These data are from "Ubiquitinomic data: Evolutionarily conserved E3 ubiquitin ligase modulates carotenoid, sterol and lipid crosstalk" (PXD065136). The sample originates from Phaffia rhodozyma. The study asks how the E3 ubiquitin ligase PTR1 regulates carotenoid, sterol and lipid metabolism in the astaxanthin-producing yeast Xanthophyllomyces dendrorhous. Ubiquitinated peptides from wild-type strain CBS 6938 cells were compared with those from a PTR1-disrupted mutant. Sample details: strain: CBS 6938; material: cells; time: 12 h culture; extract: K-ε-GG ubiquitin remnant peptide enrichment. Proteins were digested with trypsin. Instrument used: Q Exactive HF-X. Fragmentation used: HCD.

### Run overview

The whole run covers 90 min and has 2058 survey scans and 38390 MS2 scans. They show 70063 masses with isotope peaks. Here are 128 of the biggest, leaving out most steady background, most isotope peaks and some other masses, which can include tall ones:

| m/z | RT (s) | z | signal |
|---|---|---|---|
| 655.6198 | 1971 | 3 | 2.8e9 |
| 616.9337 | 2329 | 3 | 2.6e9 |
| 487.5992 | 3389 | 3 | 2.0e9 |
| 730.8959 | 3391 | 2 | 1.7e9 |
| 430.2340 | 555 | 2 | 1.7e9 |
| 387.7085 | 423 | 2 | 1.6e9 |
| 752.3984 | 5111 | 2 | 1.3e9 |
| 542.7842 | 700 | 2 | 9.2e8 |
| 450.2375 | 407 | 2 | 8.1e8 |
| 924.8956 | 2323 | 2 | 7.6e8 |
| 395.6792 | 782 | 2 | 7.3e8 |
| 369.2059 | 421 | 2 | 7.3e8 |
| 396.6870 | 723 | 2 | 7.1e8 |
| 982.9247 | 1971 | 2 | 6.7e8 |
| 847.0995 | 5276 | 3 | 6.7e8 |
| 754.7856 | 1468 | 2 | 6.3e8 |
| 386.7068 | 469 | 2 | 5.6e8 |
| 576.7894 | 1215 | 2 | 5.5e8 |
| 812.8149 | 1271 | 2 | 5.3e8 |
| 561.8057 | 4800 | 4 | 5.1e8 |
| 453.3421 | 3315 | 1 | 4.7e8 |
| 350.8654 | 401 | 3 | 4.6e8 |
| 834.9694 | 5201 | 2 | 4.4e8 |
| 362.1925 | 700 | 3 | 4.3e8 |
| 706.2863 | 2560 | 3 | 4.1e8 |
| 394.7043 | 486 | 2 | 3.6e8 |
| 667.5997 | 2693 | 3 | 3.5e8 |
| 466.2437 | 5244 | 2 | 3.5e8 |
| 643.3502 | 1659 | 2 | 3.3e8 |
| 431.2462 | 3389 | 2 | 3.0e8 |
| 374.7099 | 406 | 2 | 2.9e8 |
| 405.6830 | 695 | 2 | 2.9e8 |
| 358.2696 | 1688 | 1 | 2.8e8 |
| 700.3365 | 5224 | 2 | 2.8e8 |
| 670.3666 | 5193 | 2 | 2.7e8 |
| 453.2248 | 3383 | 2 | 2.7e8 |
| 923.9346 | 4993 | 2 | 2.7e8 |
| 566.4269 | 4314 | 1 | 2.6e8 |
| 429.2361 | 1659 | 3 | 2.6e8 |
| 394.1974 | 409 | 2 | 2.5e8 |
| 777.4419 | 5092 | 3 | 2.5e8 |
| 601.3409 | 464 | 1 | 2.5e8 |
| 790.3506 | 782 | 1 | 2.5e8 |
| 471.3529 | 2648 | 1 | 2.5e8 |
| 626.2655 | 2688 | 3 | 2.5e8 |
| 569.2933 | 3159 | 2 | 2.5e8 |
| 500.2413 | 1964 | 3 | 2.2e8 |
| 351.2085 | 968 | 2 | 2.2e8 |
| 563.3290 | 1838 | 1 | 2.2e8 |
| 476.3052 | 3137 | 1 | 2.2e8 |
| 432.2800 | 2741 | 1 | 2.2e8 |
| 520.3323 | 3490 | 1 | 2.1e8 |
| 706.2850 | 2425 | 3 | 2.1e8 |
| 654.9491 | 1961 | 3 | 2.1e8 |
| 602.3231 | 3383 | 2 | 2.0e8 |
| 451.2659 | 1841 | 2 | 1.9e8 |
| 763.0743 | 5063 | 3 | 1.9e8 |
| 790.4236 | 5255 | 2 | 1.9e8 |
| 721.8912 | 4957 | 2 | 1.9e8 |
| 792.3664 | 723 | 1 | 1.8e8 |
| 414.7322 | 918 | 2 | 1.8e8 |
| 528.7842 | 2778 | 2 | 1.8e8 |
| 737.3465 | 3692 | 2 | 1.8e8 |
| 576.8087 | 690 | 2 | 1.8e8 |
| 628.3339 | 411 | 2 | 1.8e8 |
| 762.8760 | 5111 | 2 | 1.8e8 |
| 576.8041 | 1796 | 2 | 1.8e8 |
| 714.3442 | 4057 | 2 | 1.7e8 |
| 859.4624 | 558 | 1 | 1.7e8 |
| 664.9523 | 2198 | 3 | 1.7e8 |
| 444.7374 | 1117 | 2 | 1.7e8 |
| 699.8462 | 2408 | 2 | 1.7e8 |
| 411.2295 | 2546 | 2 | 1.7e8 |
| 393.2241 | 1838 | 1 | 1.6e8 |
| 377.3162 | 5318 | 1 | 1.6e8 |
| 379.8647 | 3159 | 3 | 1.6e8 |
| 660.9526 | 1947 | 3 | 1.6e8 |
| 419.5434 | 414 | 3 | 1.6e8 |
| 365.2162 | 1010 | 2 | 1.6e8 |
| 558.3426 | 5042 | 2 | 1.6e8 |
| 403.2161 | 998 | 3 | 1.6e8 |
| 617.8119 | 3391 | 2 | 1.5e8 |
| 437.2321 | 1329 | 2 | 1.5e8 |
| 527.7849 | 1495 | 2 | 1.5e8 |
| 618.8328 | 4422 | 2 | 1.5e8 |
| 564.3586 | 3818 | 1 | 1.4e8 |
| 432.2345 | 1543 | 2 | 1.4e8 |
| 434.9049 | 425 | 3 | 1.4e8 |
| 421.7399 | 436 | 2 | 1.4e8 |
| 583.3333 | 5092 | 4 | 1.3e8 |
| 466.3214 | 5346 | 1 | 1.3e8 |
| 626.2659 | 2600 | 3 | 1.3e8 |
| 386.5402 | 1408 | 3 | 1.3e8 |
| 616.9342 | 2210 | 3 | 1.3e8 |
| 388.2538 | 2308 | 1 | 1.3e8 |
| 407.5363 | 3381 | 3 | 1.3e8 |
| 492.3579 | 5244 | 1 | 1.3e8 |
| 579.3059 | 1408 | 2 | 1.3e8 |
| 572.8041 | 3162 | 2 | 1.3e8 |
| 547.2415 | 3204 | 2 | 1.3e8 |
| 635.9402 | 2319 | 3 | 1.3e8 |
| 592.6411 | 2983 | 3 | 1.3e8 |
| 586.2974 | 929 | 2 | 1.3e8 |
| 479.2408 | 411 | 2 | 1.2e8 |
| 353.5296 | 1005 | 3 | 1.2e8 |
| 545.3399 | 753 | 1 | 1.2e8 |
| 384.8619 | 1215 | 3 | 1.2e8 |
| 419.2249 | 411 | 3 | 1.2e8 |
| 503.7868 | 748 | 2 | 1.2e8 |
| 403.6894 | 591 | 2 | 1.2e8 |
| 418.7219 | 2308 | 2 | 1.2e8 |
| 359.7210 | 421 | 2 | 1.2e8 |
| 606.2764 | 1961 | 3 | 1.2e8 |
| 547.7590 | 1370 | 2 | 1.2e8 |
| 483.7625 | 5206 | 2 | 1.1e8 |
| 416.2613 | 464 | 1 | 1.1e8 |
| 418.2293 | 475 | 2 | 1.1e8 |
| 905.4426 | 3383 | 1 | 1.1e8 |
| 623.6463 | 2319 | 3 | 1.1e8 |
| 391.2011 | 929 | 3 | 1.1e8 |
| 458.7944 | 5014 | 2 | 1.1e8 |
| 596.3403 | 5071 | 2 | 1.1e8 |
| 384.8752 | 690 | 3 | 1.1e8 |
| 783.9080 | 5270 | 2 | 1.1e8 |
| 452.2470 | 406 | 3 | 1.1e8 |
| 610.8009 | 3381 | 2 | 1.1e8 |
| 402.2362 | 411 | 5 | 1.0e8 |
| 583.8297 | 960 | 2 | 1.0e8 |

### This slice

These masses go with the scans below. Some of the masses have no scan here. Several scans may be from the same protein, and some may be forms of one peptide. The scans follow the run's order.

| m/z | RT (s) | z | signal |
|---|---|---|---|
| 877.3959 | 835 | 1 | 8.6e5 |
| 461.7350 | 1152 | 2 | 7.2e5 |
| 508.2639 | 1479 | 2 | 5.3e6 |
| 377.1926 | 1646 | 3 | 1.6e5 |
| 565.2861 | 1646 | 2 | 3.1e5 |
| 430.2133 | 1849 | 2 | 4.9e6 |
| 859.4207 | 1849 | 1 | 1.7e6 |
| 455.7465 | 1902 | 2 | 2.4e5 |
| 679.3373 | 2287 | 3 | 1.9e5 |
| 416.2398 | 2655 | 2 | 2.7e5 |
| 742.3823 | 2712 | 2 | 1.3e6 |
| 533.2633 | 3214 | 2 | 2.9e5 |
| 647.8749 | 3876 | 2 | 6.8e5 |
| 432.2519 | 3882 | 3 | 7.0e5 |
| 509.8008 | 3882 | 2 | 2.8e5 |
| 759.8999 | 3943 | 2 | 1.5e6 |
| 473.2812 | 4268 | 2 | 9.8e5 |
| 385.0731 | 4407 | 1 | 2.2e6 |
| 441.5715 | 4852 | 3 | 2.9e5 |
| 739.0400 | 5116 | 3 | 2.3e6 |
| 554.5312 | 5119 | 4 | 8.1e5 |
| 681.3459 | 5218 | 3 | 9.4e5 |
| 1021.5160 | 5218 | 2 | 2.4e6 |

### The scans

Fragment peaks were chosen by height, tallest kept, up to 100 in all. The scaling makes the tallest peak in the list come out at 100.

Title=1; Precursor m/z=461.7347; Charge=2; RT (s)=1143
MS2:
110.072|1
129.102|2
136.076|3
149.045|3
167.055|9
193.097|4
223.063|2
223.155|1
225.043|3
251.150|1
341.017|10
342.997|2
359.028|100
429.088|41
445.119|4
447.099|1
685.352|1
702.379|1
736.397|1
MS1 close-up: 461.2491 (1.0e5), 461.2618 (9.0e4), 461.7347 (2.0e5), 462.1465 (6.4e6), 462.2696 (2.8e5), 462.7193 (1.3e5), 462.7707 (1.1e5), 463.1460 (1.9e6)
Leading candidate: GYQEINAK
Conf.: low
Close rivals: none found
Protein: Methylenetetrahydrofolate dehydrogenase (Nad ) (A0A0F7SYS6, Phaffia rhodozyma), if the peptide is right
Ions assigned: a2 = 193.097; imm. Y = 136.076; y1-H2O = 129.102; y6-NH3 = 685.352; y6 = 702.379

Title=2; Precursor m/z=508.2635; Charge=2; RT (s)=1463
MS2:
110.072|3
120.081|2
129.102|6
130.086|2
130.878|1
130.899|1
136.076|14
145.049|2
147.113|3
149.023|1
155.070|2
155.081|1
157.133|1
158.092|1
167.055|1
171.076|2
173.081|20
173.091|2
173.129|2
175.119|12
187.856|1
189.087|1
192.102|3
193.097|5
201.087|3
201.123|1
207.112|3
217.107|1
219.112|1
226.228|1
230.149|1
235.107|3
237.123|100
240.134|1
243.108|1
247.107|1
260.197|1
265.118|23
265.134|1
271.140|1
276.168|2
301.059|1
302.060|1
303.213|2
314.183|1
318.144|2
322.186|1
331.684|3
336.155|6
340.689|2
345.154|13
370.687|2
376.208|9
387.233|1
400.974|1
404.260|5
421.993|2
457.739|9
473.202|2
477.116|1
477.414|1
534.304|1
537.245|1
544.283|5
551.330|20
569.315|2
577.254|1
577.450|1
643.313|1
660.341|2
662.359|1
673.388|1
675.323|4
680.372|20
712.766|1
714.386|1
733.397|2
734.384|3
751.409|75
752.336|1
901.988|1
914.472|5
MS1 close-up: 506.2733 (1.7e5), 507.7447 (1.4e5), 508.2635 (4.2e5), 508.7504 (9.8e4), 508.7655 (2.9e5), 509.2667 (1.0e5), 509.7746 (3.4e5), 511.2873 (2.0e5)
Leading candidate: TYAEFTKR
Conf.: very high
Close rivals: none found
Protein: Methylenetetrahydrofolate dehydrogenase (Nad ) (A0A0F7SYS6, Phaffia rhodozyma)
Ions assigned: a2 = 237.123; y6 = 751.409; b2 = 265.118; y5 = 680.372; y4 = 551.330; imm. Y = 136.076; y1 = 175.119; y7++ = 457.739; y6++ = 376.208; b3 = 336.155; y7 = 914.472; y3 = 404.260; y6-NH3 = 734.384; internal-YA = 235.107; internal-AE = 201.087; y5-H2O++ = 331.684; internal-YA-CO = 207.112; b3-H2O = 318.144; y2 = 303.213; imm. F = 120.081; y5++ = 340.689; internal-AE-CO = 173.091; y6-H2O = 733.397; y4++ = 276.168; internal-TK = 230.149; b2-H2O = 247.107; y4-NH3 = 534.304; y3-NH3 = 387.233; y5-H2O = 662.359; y1-NH3 = 158.092

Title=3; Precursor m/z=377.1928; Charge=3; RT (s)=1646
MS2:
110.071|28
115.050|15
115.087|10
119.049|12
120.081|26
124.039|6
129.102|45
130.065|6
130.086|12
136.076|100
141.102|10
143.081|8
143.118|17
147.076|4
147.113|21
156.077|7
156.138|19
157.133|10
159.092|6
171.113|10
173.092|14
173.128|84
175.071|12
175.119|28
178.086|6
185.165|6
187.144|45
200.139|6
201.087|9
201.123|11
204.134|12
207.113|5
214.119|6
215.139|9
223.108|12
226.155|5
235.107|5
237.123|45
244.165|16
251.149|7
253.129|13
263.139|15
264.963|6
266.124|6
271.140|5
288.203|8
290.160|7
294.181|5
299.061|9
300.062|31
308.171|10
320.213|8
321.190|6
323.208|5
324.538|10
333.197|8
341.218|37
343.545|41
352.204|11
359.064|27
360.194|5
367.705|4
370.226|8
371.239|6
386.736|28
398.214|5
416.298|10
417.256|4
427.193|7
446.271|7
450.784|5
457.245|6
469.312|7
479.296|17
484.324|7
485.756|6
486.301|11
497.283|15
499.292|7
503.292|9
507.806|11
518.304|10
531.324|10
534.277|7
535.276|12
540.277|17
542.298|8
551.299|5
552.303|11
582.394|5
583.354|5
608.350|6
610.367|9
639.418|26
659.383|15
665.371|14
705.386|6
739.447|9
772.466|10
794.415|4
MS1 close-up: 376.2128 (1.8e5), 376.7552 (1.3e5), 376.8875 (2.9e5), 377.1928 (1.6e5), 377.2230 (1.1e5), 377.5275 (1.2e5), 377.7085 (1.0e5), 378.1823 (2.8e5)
Against scan 2, the neutral mass is about 114.04 Da heavier. Shared peaks include scan 2's y1. Moved by the same mass: scan 2's y2 to 417.256, y3 to 518.304, y4 to 665.371, y5 to 794.415.
Leading candidate: TYAEFTK[GG]R
Conf.: very high
Close rivals: none found
Protein: Methylenetetrahydrofolate dehydrogenase (Nad ) (A0A0F7SYS6, Phaffia rhodozyma)
Ions assigned: imm. Y = 136.076; a2 = 237.123; y1 = 175.119; imm. F = 120.081; y4 = 665.371; y3 = 518.304; y2 = 417.256; y5 = 794.415

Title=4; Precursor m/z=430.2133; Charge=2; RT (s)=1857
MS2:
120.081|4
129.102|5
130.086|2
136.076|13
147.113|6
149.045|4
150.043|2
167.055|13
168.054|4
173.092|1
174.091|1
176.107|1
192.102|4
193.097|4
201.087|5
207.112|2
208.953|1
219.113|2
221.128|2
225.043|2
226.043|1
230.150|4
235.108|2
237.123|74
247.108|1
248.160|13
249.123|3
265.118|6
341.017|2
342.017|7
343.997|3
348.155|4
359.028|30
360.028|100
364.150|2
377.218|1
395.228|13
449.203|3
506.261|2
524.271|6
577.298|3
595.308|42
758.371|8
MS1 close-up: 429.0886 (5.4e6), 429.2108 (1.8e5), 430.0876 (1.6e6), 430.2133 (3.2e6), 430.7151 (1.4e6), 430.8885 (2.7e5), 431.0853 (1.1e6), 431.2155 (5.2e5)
Relative to scan 2, this peptide measures about 156.10 Da lighter. Recurring here: that scan's b2. Moved by the same mass: scan 2's y2 to 147.113 (y1 here), y3 to 248.160 (y2 here), y4 to 395.228 (y3 here), y5 to 524.271 (y4 here), y6 to 595.308 (y5 here).
Leading candidate: TYAEFTK
Conf.: very high
Close rivals: none found
Protein: Methylenetetrahydrofolate dehydrogenase (Nad ) (A0A0F7SYS6, Phaffia rhodozyma)
Ions assigned: a2 = 237.123; y5 = 595.308; y2 = 248.160; y3 = 395.228; imm. Y = 136.076; y6 = 758.371; y1 = 147.113; y4 = 524.271; b2 = 265.118; internal-AE = 201.087; y1-H2O = 129.102; imm. F = 120.081; y2-H2O = 230.150; internal-AEF = 348.155; internal-FT = 249.123; internal-AEFT = 449.203; y5-H2O = 577.298; y4-H2O = 506.261; y1-NH3 = 130.086; internal-YAE = 364.150; internal-YA-CO = 207.112; internal-YA = 235.108; internal-FT-CO = 221.128; y3-H2O = 377.218; internal-AE-CO = 173.092; b2-H2O = 247.108

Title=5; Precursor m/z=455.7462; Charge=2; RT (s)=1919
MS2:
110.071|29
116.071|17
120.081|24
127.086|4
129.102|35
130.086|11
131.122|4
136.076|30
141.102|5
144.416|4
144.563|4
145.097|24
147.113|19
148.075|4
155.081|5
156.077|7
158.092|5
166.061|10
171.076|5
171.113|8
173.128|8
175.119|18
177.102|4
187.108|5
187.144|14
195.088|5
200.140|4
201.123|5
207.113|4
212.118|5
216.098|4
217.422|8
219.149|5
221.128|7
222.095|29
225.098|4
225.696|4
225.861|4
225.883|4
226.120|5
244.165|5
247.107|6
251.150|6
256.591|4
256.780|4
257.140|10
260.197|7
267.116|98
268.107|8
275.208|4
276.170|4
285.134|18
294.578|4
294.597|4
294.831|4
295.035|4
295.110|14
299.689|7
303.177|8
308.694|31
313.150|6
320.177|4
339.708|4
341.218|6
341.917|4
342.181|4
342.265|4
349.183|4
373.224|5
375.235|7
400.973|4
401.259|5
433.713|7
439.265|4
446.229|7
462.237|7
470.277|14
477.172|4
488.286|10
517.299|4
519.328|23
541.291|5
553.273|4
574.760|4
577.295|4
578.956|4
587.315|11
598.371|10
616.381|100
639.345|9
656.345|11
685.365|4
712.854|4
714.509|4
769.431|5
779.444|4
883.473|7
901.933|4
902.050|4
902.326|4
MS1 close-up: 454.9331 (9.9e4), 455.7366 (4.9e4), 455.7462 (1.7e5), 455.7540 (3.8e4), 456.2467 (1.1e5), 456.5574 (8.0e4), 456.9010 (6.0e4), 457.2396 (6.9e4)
Leading candidate: MYPPFKK
Conf.: moderate
Close rivals: none found
Protein: Methylenetetrahydrofolate dehydrogenase (Nad ) (A0A0F7SYS6, Phaffia rhodozyma), if the peptide is right
Ions assigned: y5 = 616.381; a2 = 267.116; y1-H2O = 129.102; y5++ = 308.694; imm. Y = 136.076; imm. F = 120.081; y4 = 519.328; y1 = 147.113; internal-PPFK = 470.277; b2 = 295.110; y1-NH3 = 130.086; internal-PFK = 373.224; y6 = 779.444; y2 = 275.208; internal-PPF = 342.181

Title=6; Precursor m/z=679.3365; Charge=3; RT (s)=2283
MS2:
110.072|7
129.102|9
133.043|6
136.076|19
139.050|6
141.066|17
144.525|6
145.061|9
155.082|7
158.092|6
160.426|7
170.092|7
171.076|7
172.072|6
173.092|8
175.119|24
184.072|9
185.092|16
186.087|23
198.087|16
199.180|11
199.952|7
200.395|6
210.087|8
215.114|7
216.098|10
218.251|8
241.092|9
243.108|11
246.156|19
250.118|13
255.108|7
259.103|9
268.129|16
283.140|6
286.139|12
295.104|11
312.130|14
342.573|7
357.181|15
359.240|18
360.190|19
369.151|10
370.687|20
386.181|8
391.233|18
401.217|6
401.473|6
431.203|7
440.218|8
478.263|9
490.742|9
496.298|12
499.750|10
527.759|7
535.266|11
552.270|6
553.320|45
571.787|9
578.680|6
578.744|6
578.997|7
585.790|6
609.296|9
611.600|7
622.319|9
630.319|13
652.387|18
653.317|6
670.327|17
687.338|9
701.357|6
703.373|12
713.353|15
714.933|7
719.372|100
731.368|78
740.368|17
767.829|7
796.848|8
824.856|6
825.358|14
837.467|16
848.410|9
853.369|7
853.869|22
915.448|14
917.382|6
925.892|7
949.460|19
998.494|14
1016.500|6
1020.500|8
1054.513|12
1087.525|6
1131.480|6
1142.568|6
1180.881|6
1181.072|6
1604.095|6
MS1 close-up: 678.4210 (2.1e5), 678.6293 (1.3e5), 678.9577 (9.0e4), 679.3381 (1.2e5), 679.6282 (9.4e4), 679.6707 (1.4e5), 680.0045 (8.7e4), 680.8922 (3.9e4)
Leading candidate: RPSTSTTPSTATEPGSSPFK
Conf.: very high
Close rivals: none found
Protein: Methylenetetrahydrofolate dehydrogenase (Nad ) (A0A0F7SYS6, Phaffia rhodozyma)
Ions assigned: y7 = 719.372; b7 = 731.368; y7++ = 360.190; y9 = 949.460; y3 = 391.233; internal-PST-H2O = 268.129; b7-H2O++ = 357.181; b7-H2O = 713.353; b10-H2O = 998.494; b9 = 915.448; b6 = 630.319; a7 = 703.373; internal-PST = 286.139; b11-H2O++ = 535.266; b10-H2O++ = 499.750; y4 = 478.263; y1-H2O = 129.102; y6 = 622.319; y8 = 848.410; y10 = 1020.500; y11-H2O++ = 552.270; b12-H2O++ = 585.790; b11 = 1087.525; y7-H2O = 701.357; b10 = 1016.500; y13++ = 653.317

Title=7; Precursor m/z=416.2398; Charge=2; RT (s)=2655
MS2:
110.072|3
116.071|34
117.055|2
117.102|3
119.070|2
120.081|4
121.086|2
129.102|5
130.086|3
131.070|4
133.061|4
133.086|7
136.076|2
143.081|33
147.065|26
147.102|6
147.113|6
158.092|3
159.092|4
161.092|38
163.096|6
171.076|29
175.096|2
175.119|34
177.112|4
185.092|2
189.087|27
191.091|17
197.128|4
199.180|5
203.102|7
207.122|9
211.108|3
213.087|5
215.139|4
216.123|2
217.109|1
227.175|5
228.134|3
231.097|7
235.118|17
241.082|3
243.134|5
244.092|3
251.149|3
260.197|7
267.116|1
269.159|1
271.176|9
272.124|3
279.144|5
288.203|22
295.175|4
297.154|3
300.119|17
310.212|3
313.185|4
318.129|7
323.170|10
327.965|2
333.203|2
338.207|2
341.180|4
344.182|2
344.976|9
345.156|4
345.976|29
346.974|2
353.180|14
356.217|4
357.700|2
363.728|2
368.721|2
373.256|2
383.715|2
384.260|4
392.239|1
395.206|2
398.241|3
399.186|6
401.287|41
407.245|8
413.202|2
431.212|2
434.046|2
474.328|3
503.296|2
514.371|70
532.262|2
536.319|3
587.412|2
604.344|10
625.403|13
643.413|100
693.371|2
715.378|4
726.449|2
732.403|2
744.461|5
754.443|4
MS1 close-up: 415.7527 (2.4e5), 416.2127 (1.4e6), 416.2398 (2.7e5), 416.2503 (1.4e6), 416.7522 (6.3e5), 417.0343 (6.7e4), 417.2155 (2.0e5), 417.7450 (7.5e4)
Leading candidate: VQTGWLK
Conf.: high
Close rivals: none found
Protein: Methylenetetrahydrofolate dehydrogenase (Nad ) (A0A0F7SYS6, Phaffia rhodozyma)
Ions assigned: y5 = 604.344; y2 = 260.197; y1 = 147.113; y1-H2O = 129.102; y6-NH3 = 715.378; imm. W = 159.092; b2 = 228.134; y1-NH3 = 130.086; b2-NH3 = 211.108; y6-H2O++ = 357.700; y6 = 732.403; y4 = 503.296

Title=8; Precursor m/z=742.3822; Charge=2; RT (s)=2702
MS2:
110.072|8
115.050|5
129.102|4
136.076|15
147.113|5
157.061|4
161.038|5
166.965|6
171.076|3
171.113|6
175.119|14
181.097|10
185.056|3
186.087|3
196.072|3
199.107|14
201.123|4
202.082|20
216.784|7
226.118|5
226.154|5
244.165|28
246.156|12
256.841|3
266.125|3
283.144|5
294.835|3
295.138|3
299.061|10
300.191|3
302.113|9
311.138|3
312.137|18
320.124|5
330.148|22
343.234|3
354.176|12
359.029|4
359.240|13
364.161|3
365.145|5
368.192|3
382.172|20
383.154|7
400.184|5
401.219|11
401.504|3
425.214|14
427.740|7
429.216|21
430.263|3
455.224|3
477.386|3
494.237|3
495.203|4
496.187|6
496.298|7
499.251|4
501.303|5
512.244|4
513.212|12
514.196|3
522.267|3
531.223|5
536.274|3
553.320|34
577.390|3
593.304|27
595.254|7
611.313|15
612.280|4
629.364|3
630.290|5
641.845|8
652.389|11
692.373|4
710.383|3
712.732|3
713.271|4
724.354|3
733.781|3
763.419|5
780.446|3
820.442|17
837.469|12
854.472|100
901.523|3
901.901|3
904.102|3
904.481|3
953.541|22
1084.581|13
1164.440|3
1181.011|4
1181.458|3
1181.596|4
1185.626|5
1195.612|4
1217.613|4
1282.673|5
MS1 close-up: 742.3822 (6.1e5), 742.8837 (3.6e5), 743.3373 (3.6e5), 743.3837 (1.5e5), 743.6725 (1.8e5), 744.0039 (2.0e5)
Leading candidate: SNPTMVPQQASVPK
Conf.: very high
Close rivals: none found
Protein: Nep1-domain-containing protein (A0A0F7SVA0, Phaffia rhodozyma)
Ions assigned: y8 = 854.472; y2 = 244.165; y9 = 953.541; internal-PTM = 330.148; internal-PTMV = 429.216; b2 = 202.082; b4-H2O = 382.172; internal-PTM-H2O = 312.137; internal-PQQASV = 611.313; internal-PQQA = 425.214; y10 = 1084.581; internal-PQQ = 354.176; b5-H2O = 513.212; y12++ = 641.845; b4-NH3 = 383.154; y8++ = 427.740; b4 = 400.184; y12 = 1282.673; y1 = 147.113; b5 = 531.223; y2-H2O = 226.154; y5 = 501.303; b6 = 630.290; y11 = 1185.626; b6-H2O = 612.280; y1-H2O = 129.102; internal-PQQAS = 512.244; y6 = 629.364; b5-NH3 = 514.196; y4 = 430.263; y3 = 343.234; b2-NH3 = 185.056

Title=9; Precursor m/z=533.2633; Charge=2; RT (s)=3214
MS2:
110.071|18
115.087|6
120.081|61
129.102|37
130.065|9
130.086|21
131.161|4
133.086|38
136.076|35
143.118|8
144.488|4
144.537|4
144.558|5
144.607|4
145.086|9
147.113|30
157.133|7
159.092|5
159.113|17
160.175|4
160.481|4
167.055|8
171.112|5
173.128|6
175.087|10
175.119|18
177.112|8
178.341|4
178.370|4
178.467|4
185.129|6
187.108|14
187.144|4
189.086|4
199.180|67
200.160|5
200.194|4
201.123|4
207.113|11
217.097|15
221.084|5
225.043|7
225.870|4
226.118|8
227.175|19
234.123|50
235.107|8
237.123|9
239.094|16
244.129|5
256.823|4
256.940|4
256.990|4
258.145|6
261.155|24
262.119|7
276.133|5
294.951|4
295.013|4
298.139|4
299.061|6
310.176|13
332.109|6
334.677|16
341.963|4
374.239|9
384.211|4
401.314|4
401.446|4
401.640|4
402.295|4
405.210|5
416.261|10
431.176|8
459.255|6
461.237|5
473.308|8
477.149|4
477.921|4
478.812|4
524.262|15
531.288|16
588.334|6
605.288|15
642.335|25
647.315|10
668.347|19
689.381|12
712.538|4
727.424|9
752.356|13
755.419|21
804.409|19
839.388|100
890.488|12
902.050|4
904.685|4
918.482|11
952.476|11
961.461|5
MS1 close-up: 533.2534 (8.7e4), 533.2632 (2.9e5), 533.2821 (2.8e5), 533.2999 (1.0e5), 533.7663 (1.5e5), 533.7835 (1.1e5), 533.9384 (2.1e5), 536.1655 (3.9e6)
Leading candidate: NFDTDVLNK
Conf.: very high
Close rivals: none found
Protein: Methylenetetrahydrofolate dehydrogenase (Nad ) (A0A0F7SYS6, Phaffia rhodozyma)
Ions assigned: imm. F = 120.081; a2 = 234.123; y1-H2O = 129.102; y1 = 147.113; y2 = 261.155; y1-NH3 = 130.086; y7 = 804.409; precursor-H2O++ = 524.262; y6 = 689.381; y3 = 374.239; y4 = 473.308; internal-DTDV = 431.176; b2 = 262.119; internal-DTD = 332.109; y5 = 588.334; y2-NH3 = 244.129
Looks chimeric with: IISFAETER (2+, m/z 533.28): y1 = 175.119; b2 = 227.175; y3 = 405.210; y5 = 605.288; y6 = 752.356; y7 = 839.388; y8 = 952.476

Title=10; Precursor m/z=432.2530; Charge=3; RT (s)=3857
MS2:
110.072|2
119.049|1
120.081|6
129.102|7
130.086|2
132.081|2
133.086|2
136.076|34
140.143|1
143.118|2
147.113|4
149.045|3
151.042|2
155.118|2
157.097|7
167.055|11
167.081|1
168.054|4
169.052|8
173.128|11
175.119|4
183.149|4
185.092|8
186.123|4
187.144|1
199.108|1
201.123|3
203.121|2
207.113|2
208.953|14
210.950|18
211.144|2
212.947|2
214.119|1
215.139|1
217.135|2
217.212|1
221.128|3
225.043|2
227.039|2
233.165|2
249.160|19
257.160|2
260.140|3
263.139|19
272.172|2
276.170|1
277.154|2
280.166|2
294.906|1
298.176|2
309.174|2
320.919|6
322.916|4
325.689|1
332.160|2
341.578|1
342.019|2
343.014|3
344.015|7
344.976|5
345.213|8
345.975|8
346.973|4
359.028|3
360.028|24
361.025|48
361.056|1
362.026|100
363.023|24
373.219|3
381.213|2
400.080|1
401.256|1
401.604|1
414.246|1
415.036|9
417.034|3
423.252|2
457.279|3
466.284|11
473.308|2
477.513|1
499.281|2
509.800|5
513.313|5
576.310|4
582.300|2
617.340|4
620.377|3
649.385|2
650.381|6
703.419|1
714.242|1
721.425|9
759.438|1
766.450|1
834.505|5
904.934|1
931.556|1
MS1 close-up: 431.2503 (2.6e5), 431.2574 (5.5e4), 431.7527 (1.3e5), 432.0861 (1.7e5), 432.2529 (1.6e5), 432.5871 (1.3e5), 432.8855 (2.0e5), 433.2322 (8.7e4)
Leading candidate: YISPLTFKPTK
Conf.: very high
Close rivals: none found
Protein: Methylenetetrahydrofolate dehydrogenase (Nad ) (A0A0F7SYS6, Phaffia rhodozyma)
Ions assigned: imm. Y = 136.076; a2 = 249.160; y8++ = 466.284; y6 = 721.425; y3 = 345.213; y1-H2O = 129.102; imm. F = 120.081; y9++ = 509.800; y7 = 834.505; y1 = 147.113; y8-H2O++ = 457.279; y5 = 620.377; b2 = 277.154; y4 = 473.308; y1-NH3 = 130.086; y8 = 931.556; y6-H2O = 703.419

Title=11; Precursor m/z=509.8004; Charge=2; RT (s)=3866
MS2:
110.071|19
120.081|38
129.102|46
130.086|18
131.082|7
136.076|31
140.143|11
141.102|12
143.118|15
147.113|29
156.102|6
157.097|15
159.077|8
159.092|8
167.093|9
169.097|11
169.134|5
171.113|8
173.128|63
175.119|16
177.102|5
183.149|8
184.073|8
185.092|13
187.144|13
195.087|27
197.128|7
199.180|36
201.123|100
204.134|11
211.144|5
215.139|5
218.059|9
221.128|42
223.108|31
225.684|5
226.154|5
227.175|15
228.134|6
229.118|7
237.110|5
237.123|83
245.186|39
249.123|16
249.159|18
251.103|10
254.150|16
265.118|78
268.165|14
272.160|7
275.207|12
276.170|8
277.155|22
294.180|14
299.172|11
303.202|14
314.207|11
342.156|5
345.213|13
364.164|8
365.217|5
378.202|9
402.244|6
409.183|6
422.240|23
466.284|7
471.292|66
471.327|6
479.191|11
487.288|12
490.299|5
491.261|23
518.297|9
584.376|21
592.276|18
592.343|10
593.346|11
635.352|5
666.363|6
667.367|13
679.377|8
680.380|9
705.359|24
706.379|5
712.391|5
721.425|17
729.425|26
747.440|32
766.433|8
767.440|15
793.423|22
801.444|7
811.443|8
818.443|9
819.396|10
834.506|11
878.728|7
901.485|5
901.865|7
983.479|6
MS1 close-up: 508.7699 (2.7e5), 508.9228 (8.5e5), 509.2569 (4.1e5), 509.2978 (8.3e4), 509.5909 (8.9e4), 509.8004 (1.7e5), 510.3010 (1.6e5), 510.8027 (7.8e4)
Leading candidate: ASIYIPAVGK
Conf.: very high
Close rivals: none found
Protein: Methylenetetrahydrofolate dehydrogenase (Nad ) (A0A0F7SYS6, Phaffia rhodozyma)
Ions assigned: y5 = 471.292; y1-H2O = 129.102; y7 = 747.440; imm. Y = 136.076; y1 = 147.113; y6 = 584.376; y1-NH3 = 130.086; b3-H2O = 254.150; y3 = 303.202; y2 = 204.134; b2 = 159.077; b3 = 272.160; a2 = 131.082
Looks chimeric with: SLILIDC[Carbamidomethyl]GK (2+, m/z 509.78): b2 = 201.123; b3 = 314.207; y3 = 364.164; y4 = 479.191; y5 = 592.276; y6 = 705.359; y7 = 818.443

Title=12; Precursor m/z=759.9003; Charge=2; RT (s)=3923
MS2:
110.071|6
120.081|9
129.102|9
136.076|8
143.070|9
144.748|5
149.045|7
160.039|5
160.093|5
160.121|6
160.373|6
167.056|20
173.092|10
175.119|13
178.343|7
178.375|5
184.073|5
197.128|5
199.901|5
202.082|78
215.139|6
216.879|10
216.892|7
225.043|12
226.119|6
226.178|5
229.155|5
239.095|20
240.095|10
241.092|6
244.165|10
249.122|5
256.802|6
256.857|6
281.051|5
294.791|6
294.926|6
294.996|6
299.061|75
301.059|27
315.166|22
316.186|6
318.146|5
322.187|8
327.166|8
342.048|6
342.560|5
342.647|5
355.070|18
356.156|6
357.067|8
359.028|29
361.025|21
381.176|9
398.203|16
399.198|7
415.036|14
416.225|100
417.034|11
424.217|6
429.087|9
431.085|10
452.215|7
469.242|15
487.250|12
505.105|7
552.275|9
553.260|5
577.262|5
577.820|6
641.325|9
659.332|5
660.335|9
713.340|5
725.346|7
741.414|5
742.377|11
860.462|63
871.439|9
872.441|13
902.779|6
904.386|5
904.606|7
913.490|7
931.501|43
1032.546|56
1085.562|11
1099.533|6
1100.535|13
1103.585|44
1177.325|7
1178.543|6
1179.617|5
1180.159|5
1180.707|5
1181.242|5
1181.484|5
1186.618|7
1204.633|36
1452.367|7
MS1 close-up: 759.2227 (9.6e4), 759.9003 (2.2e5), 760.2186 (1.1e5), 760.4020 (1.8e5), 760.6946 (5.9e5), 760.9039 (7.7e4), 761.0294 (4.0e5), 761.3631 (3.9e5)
Leading candidate: SNLTATATPFVPSGR
Conf.: very high
Close rivals: none found
Protein: Nep1-domain-containing protein (A0A0F7SVA0, Phaffia rhodozyma)
Ions assigned: y4 = 416.225; b2 = 202.082; y8 = 860.462; y10 = 1032.546; y9 = 931.501; y12 = 1204.633; b3 = 315.166; b4-H2O = 398.203; b5-H2O = 469.242; y1 = 175.119; b5 = 487.250; b8-H2O = 742.377; b11-H2O = 1085.562; internal-TA = 173.092; imm. F = 120.081; b7-H2O = 641.325; y4-NH3 = 399.198; y9-H2O = 913.490; y12-H2O = 1186.618; internal-LT = 215.139; internal-VP = 197.128; b7 = 659.332; b2-H2O = 184.073

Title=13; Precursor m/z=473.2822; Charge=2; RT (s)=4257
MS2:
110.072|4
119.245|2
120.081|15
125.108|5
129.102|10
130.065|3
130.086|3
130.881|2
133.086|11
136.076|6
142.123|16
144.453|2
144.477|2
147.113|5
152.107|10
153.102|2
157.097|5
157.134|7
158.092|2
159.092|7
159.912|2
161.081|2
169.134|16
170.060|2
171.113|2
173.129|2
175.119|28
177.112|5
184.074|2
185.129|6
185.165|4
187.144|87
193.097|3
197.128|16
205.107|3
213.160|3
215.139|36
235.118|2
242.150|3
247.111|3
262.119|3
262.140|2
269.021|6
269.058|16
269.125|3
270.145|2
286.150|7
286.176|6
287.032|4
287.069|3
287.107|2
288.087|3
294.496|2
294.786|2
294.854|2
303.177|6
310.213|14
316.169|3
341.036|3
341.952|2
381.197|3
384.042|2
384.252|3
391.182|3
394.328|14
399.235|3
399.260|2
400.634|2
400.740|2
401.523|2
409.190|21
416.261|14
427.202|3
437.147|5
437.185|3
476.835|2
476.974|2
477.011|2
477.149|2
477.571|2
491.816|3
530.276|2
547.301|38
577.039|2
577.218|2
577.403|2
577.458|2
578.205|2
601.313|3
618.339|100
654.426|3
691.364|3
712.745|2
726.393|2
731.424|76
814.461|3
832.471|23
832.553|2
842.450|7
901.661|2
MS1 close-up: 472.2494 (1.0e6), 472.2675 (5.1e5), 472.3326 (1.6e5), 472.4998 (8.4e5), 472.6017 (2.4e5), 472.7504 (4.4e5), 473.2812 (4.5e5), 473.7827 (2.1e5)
Leading candidate: LTIAMLQR
Conf.: very high
Close rivals: none found
Protein: Methylenetetrahydrofolate dehydrogenase (Nad ) (A0A0F7SYS6, Phaffia rhodozyma)
Ions assigned: y5 = 618.339; a2 = 187.144; y6 = 731.424; y4 = 547.301; b2 = 215.139; y1 = 175.119; y7 = 832.471; b2-H2O = 197.128; y3 = 416.261; b3-H2O = 310.213; y2-NH3 = 286.150; internal-IA-CO = 157.134; internal-IA = 185.129; y2 = 303.177; internal-TIA = 286.176; internal-LQ = 242.150; internal-IAM = 316.169; y7-H2O = 814.461; y3-NH3 = 399.235; y5-NH3 = 601.313; y4-NH3 = 530.276; y1-NH3 = 158.092; b4 = 399.260

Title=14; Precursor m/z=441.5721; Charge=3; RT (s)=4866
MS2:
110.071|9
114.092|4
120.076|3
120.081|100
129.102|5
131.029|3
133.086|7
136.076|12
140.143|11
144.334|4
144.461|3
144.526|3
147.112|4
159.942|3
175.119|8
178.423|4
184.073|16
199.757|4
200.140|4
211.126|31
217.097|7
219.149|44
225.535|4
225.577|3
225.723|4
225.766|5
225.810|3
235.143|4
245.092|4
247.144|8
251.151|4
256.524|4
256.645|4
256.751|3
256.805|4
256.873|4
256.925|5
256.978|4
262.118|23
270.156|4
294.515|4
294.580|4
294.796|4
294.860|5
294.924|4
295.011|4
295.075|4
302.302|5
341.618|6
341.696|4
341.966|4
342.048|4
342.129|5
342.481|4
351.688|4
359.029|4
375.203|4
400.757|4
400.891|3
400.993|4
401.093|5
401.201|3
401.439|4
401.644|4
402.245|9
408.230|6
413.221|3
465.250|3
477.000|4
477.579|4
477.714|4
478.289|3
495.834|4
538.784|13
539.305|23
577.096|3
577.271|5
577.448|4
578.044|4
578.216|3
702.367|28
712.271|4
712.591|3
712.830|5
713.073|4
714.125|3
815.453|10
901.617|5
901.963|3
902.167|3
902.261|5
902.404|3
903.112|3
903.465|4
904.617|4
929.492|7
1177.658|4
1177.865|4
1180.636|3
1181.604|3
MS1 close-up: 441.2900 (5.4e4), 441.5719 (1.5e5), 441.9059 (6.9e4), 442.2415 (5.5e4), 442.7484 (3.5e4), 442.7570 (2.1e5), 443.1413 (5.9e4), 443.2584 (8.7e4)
Leading candidate: FVFNLYHNIR
Conf.: very high
Close rivals: none found
Protein: Methylenetetrahydrofolate dehydrogenase (Nad ) (A0A0F7SYS6, Phaffia rhodozyma)
Ions assigned: imm. F = 120.081; a2 = 219.149; y5 = 702.367; y4 = 539.305; internal-FN = 262.118; y8++ = 538.784; imm. Y = 136.076; y6 = 815.453; y3 = 402.245; imm. H = 110.071; y1 = 175.119; b2 = 247.144; y7 = 929.492; y6++ = 408.230; internal-FNL = 375.203; y5++ = 351.688; y4++ = 270.156; y7++ = 465.250

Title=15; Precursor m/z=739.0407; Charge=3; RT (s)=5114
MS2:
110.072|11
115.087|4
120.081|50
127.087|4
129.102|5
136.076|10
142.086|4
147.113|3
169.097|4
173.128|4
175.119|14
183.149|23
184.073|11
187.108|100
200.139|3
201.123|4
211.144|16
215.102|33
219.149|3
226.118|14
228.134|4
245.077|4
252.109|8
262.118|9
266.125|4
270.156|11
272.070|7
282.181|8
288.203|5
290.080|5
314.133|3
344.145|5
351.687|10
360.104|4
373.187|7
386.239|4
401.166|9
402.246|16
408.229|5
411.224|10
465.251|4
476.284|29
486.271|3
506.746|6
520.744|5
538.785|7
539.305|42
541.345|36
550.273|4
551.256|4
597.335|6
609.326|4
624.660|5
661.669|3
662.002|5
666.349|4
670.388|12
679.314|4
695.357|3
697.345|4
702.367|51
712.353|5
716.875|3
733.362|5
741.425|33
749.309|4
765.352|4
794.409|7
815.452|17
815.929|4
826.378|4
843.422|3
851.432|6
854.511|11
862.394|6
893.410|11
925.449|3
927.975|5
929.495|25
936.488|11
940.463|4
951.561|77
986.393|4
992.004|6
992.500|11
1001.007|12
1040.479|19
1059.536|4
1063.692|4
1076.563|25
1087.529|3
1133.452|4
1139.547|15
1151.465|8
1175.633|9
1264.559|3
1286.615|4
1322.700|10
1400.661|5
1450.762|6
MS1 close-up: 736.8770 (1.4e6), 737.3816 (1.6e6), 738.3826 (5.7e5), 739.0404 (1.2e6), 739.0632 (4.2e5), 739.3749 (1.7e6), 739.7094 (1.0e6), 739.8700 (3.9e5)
Compared with scan 14, this peptide measures about 892.41 Da heavier. Recurring here: scan 14's y4++, y5, y5++, y6, y6++, y7, y7++ and y8++. Shifted by that mass: that scan's b2 to 1139.547 (b10 here).
Leading candidate: DVEGLNHQFVFNLYHNIR
Conf.: very high
Close rivals: none found
Protein: Methylenetetrahydrofolate dehydrogenase (Nad ) (A0A0F7SYS6, Phaffia rhodozyma)
Ions assigned: a2 = 187.108; y5 = 702.367; imm. F = 120.081; y4 = 539.305; b2 = 215.102; y8 = 1076.563; y7 = 929.495; b9 = 1040.479; y6 = 815.452; y3 = 402.246; b10 = 1139.547; y1 = 175.119; y16++ = 1001.007; y4++ = 270.156; y16-NH3++ = 992.500; b8 = 893.410; imm. H = 110.072; y15++ = 936.488; y10 = 1322.700; y5++ = 351.687; imm. Y = 136.076; internal-FN = 262.118; b4 = 401.166; y9 = 1175.633; internal-NH = 252.109; y12++ = 794.409; y8++ = 538.785; y11 = 1450.762; y16-H2O++ = 992.004; y13++ = 851.432; b3 = 344.145; y15-NH3++ = 927.975; y2 = 288.203; y6++ = 408.229; b12 = 1400.661; y15+++ = 624.660; b9++ = 520.744; precursor-NH3+++ = 733.362; b11 = 1286.615; b7 = 765.352; internal-LN = 228.134; y7++ = 465.251; y8-NH3 = 1059.536; internal-HQ = 266.125; internal-LN-CO = 200.139

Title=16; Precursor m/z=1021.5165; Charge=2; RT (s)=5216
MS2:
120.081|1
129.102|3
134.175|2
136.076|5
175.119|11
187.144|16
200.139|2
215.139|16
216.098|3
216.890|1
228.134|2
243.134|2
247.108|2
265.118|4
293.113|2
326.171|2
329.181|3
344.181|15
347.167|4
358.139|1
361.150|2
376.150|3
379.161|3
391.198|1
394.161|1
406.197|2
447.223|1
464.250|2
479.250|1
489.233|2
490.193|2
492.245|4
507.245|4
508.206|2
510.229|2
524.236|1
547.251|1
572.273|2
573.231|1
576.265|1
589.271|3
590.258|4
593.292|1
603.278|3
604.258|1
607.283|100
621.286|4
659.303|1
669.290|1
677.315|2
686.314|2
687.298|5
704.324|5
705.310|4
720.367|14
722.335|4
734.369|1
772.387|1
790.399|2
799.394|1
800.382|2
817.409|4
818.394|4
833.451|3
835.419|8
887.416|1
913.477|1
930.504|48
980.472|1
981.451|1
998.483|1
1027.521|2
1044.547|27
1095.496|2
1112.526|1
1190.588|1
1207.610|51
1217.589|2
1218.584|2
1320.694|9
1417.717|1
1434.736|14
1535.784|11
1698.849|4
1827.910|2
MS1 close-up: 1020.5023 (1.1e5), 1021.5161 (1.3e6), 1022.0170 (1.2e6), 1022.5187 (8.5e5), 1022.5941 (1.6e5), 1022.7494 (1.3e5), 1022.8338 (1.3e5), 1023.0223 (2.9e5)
Leading candidate: TLEYTNIYNPLLPYGDR
Conf.: very high
Close rivals: none found
Protein: Methylenetetrahydrofolate dehydrogenase (Nad ) (A0A0F7SYS6, Phaffia rhodozyma)
Ions assigned: y5 = 607.283; y10 = 1207.610; y8 = 930.504; y9 = 1044.547; b2 = 215.139; a2 = 187.144; b3 = 344.181; y12 = 1434.736; y6 = 720.367; y13 = 1535.784; y1 = 175.119; y11 = 1320.694; b7 = 835.419; imm. Y = 136.076; b6-H2O = 704.324; b7-H2O = 817.409; b4 = 507.245; b7-NH3 = 818.394; y14 = 1698.849; y5-NH3 = 590.258; b6 = 722.335; y3 = 347.167; b6-NH3 = 705.310; internal-YTNI = 492.245; internal-YT = 265.118; internal-YTN = 379.161; internal-EYT-H2O = 376.150; internal-TNI = 329.181; y5-H2O = 589.271; y7 = 833.451; internal-TN = 216.098; internal-EY = 293.113; internal-LE = 243.134; b3-H2O = 326.171; y4 = 510.229; y9-NH3 = 1027.521; b4-H2O = 489.233; internal-NI = 228.134; b9-NH3 = 1095.496; internal-NI-CO = 200.139; internal-YT-H2O = 247.108; internal-EYTN = 508.206; internal-LEY = 406.197; internal-YTN-H2O = 361.150; b8-H2O = 980.472; internal-EYT = 394.161; a4 = 479.250; b8 = 998.483; y8-NH3 = 913.477; b8-NH3 = 981.451; y10-NH3 = 1190.588; internal-NIY = 391.198; b9 = 1112.526

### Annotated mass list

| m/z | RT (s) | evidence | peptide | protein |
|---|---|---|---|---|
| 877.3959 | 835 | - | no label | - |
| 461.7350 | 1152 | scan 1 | GYQEINAK (uncertain) | Methylenetetrahydrofolate dehydrogenase (Nad ) (A0A0F7SYS6), if the peptide is right |
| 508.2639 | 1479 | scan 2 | TYAEFTKR | Methylenetetrahydrofolate dehydrogenase (Nad ) (A0A0F7SYS6) |
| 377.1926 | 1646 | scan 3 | TYAEFTK[GG]R | Methylenetetrahydrofolate dehydrogenase (Nad ) (A0A0F7SYS6) |
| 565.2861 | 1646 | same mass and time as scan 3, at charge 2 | TYAEFTK[GG]R | Methylenetetrahydrofolate dehydrogenase (Nad ) (A0A0F7SYS6) |
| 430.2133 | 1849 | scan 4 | TYAEFTK | Methylenetetrahydrofolate dehydrogenase (Nad ) (A0A0F7SYS6) |
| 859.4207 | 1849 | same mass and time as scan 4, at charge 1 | TYAEFTK | Methylenetetrahydrofolate dehydrogenase (Nad ) (A0A0F7SYS6) |
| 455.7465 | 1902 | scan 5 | MYPPFKK (uncertain) | Methylenetetrahydrofolate dehydrogenase (Nad ) (A0A0F7SYS6), if the peptide is right |
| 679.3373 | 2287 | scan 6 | RPSTSTTPSTATEPGSSPFK | Methylenetetrahydrofolate dehydrogenase (Nad ) (A0A0F7SYS6) |
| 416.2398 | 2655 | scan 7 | VQTGWLK | Methylenetetrahydrofolate dehydrogenase (Nad ) (A0A0F7SYS6) |
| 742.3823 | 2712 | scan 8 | SNPTMVPQQASVPK | Nep1-domain-containing protein (A0A0F7SVA0) |
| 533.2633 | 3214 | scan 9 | NFDTDVLNK | Methylenetetrahydrofolate dehydrogenase (Nad ) (A0A0F7SYS6) |
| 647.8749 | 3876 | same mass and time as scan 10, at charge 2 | YISPLTFKPTK | Methylenetetrahydrofolate dehydrogenase (Nad ) (A0A0F7SYS6) |
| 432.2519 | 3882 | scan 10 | YISPLTFKPTK | Methylenetetrahydrofolate dehydrogenase (Nad ) (A0A0F7SYS6) |
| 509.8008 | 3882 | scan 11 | ASIYIPAVGK | Methylenetetrahydrofolate dehydrogenase (Nad ) (A0A0F7SYS6) |
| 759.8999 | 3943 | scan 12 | SNLTATATPFVPSGR | Nep1-domain-containing protein (A0A0F7SVA0) |
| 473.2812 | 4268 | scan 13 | LTIAMLQR | Methylenetetrahydrofolate dehydrogenase (Nad ) (A0A0F7SYS6) |
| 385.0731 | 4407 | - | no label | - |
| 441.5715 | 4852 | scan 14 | FVFNLYHNIR | Methylenetetrahydrofolate dehydrogenase (Nad ) (A0A0F7SYS6) |
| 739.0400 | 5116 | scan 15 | DVEGLNHQFVFNLYHNIR | Methylenetetrahydrofolate dehydrogenase (Nad ) (A0A0F7SYS6) |
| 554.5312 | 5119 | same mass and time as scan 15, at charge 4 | DVEGLNHQFVFNLYHNIR | Methylenetetrahydrofolate dehydrogenase (Nad ) (A0A0F7SYS6) |
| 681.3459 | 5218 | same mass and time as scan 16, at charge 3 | TLEYTNIYNPLLPYGDR | Methylenetetrahydrofolate dehydrogenase (Nad ) (A0A0F7SYS6) |
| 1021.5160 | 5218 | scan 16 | TLEYTNIYNPLLPYGDR | Methylenetetrahydrofolate dehydrogenase (Nad ) (A0A0F7SYS6) |

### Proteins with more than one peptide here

- Scans 2, 3, 4, 6, 7, 9, 10, 11, 13, 14, 15 and 16: 11 peptides of Methylenetetrahydrofolate dehydrogenase (Nad ) (A0A0F7SYS6, Phaffia rhodozyma). These scans cover residues 50-57, 125-153, 187-203, 247-266, 301-307 and 320-346 of its 371 residues. Scans 1 and 5 may belong here too.
- Scans 8 and 12: 2 peptides of Nep1-domain-containing protein (A0A0F7SVA0, Phaffia rhodozyma). These scans cover residues 12-26 and 85-98 of its 327 residues.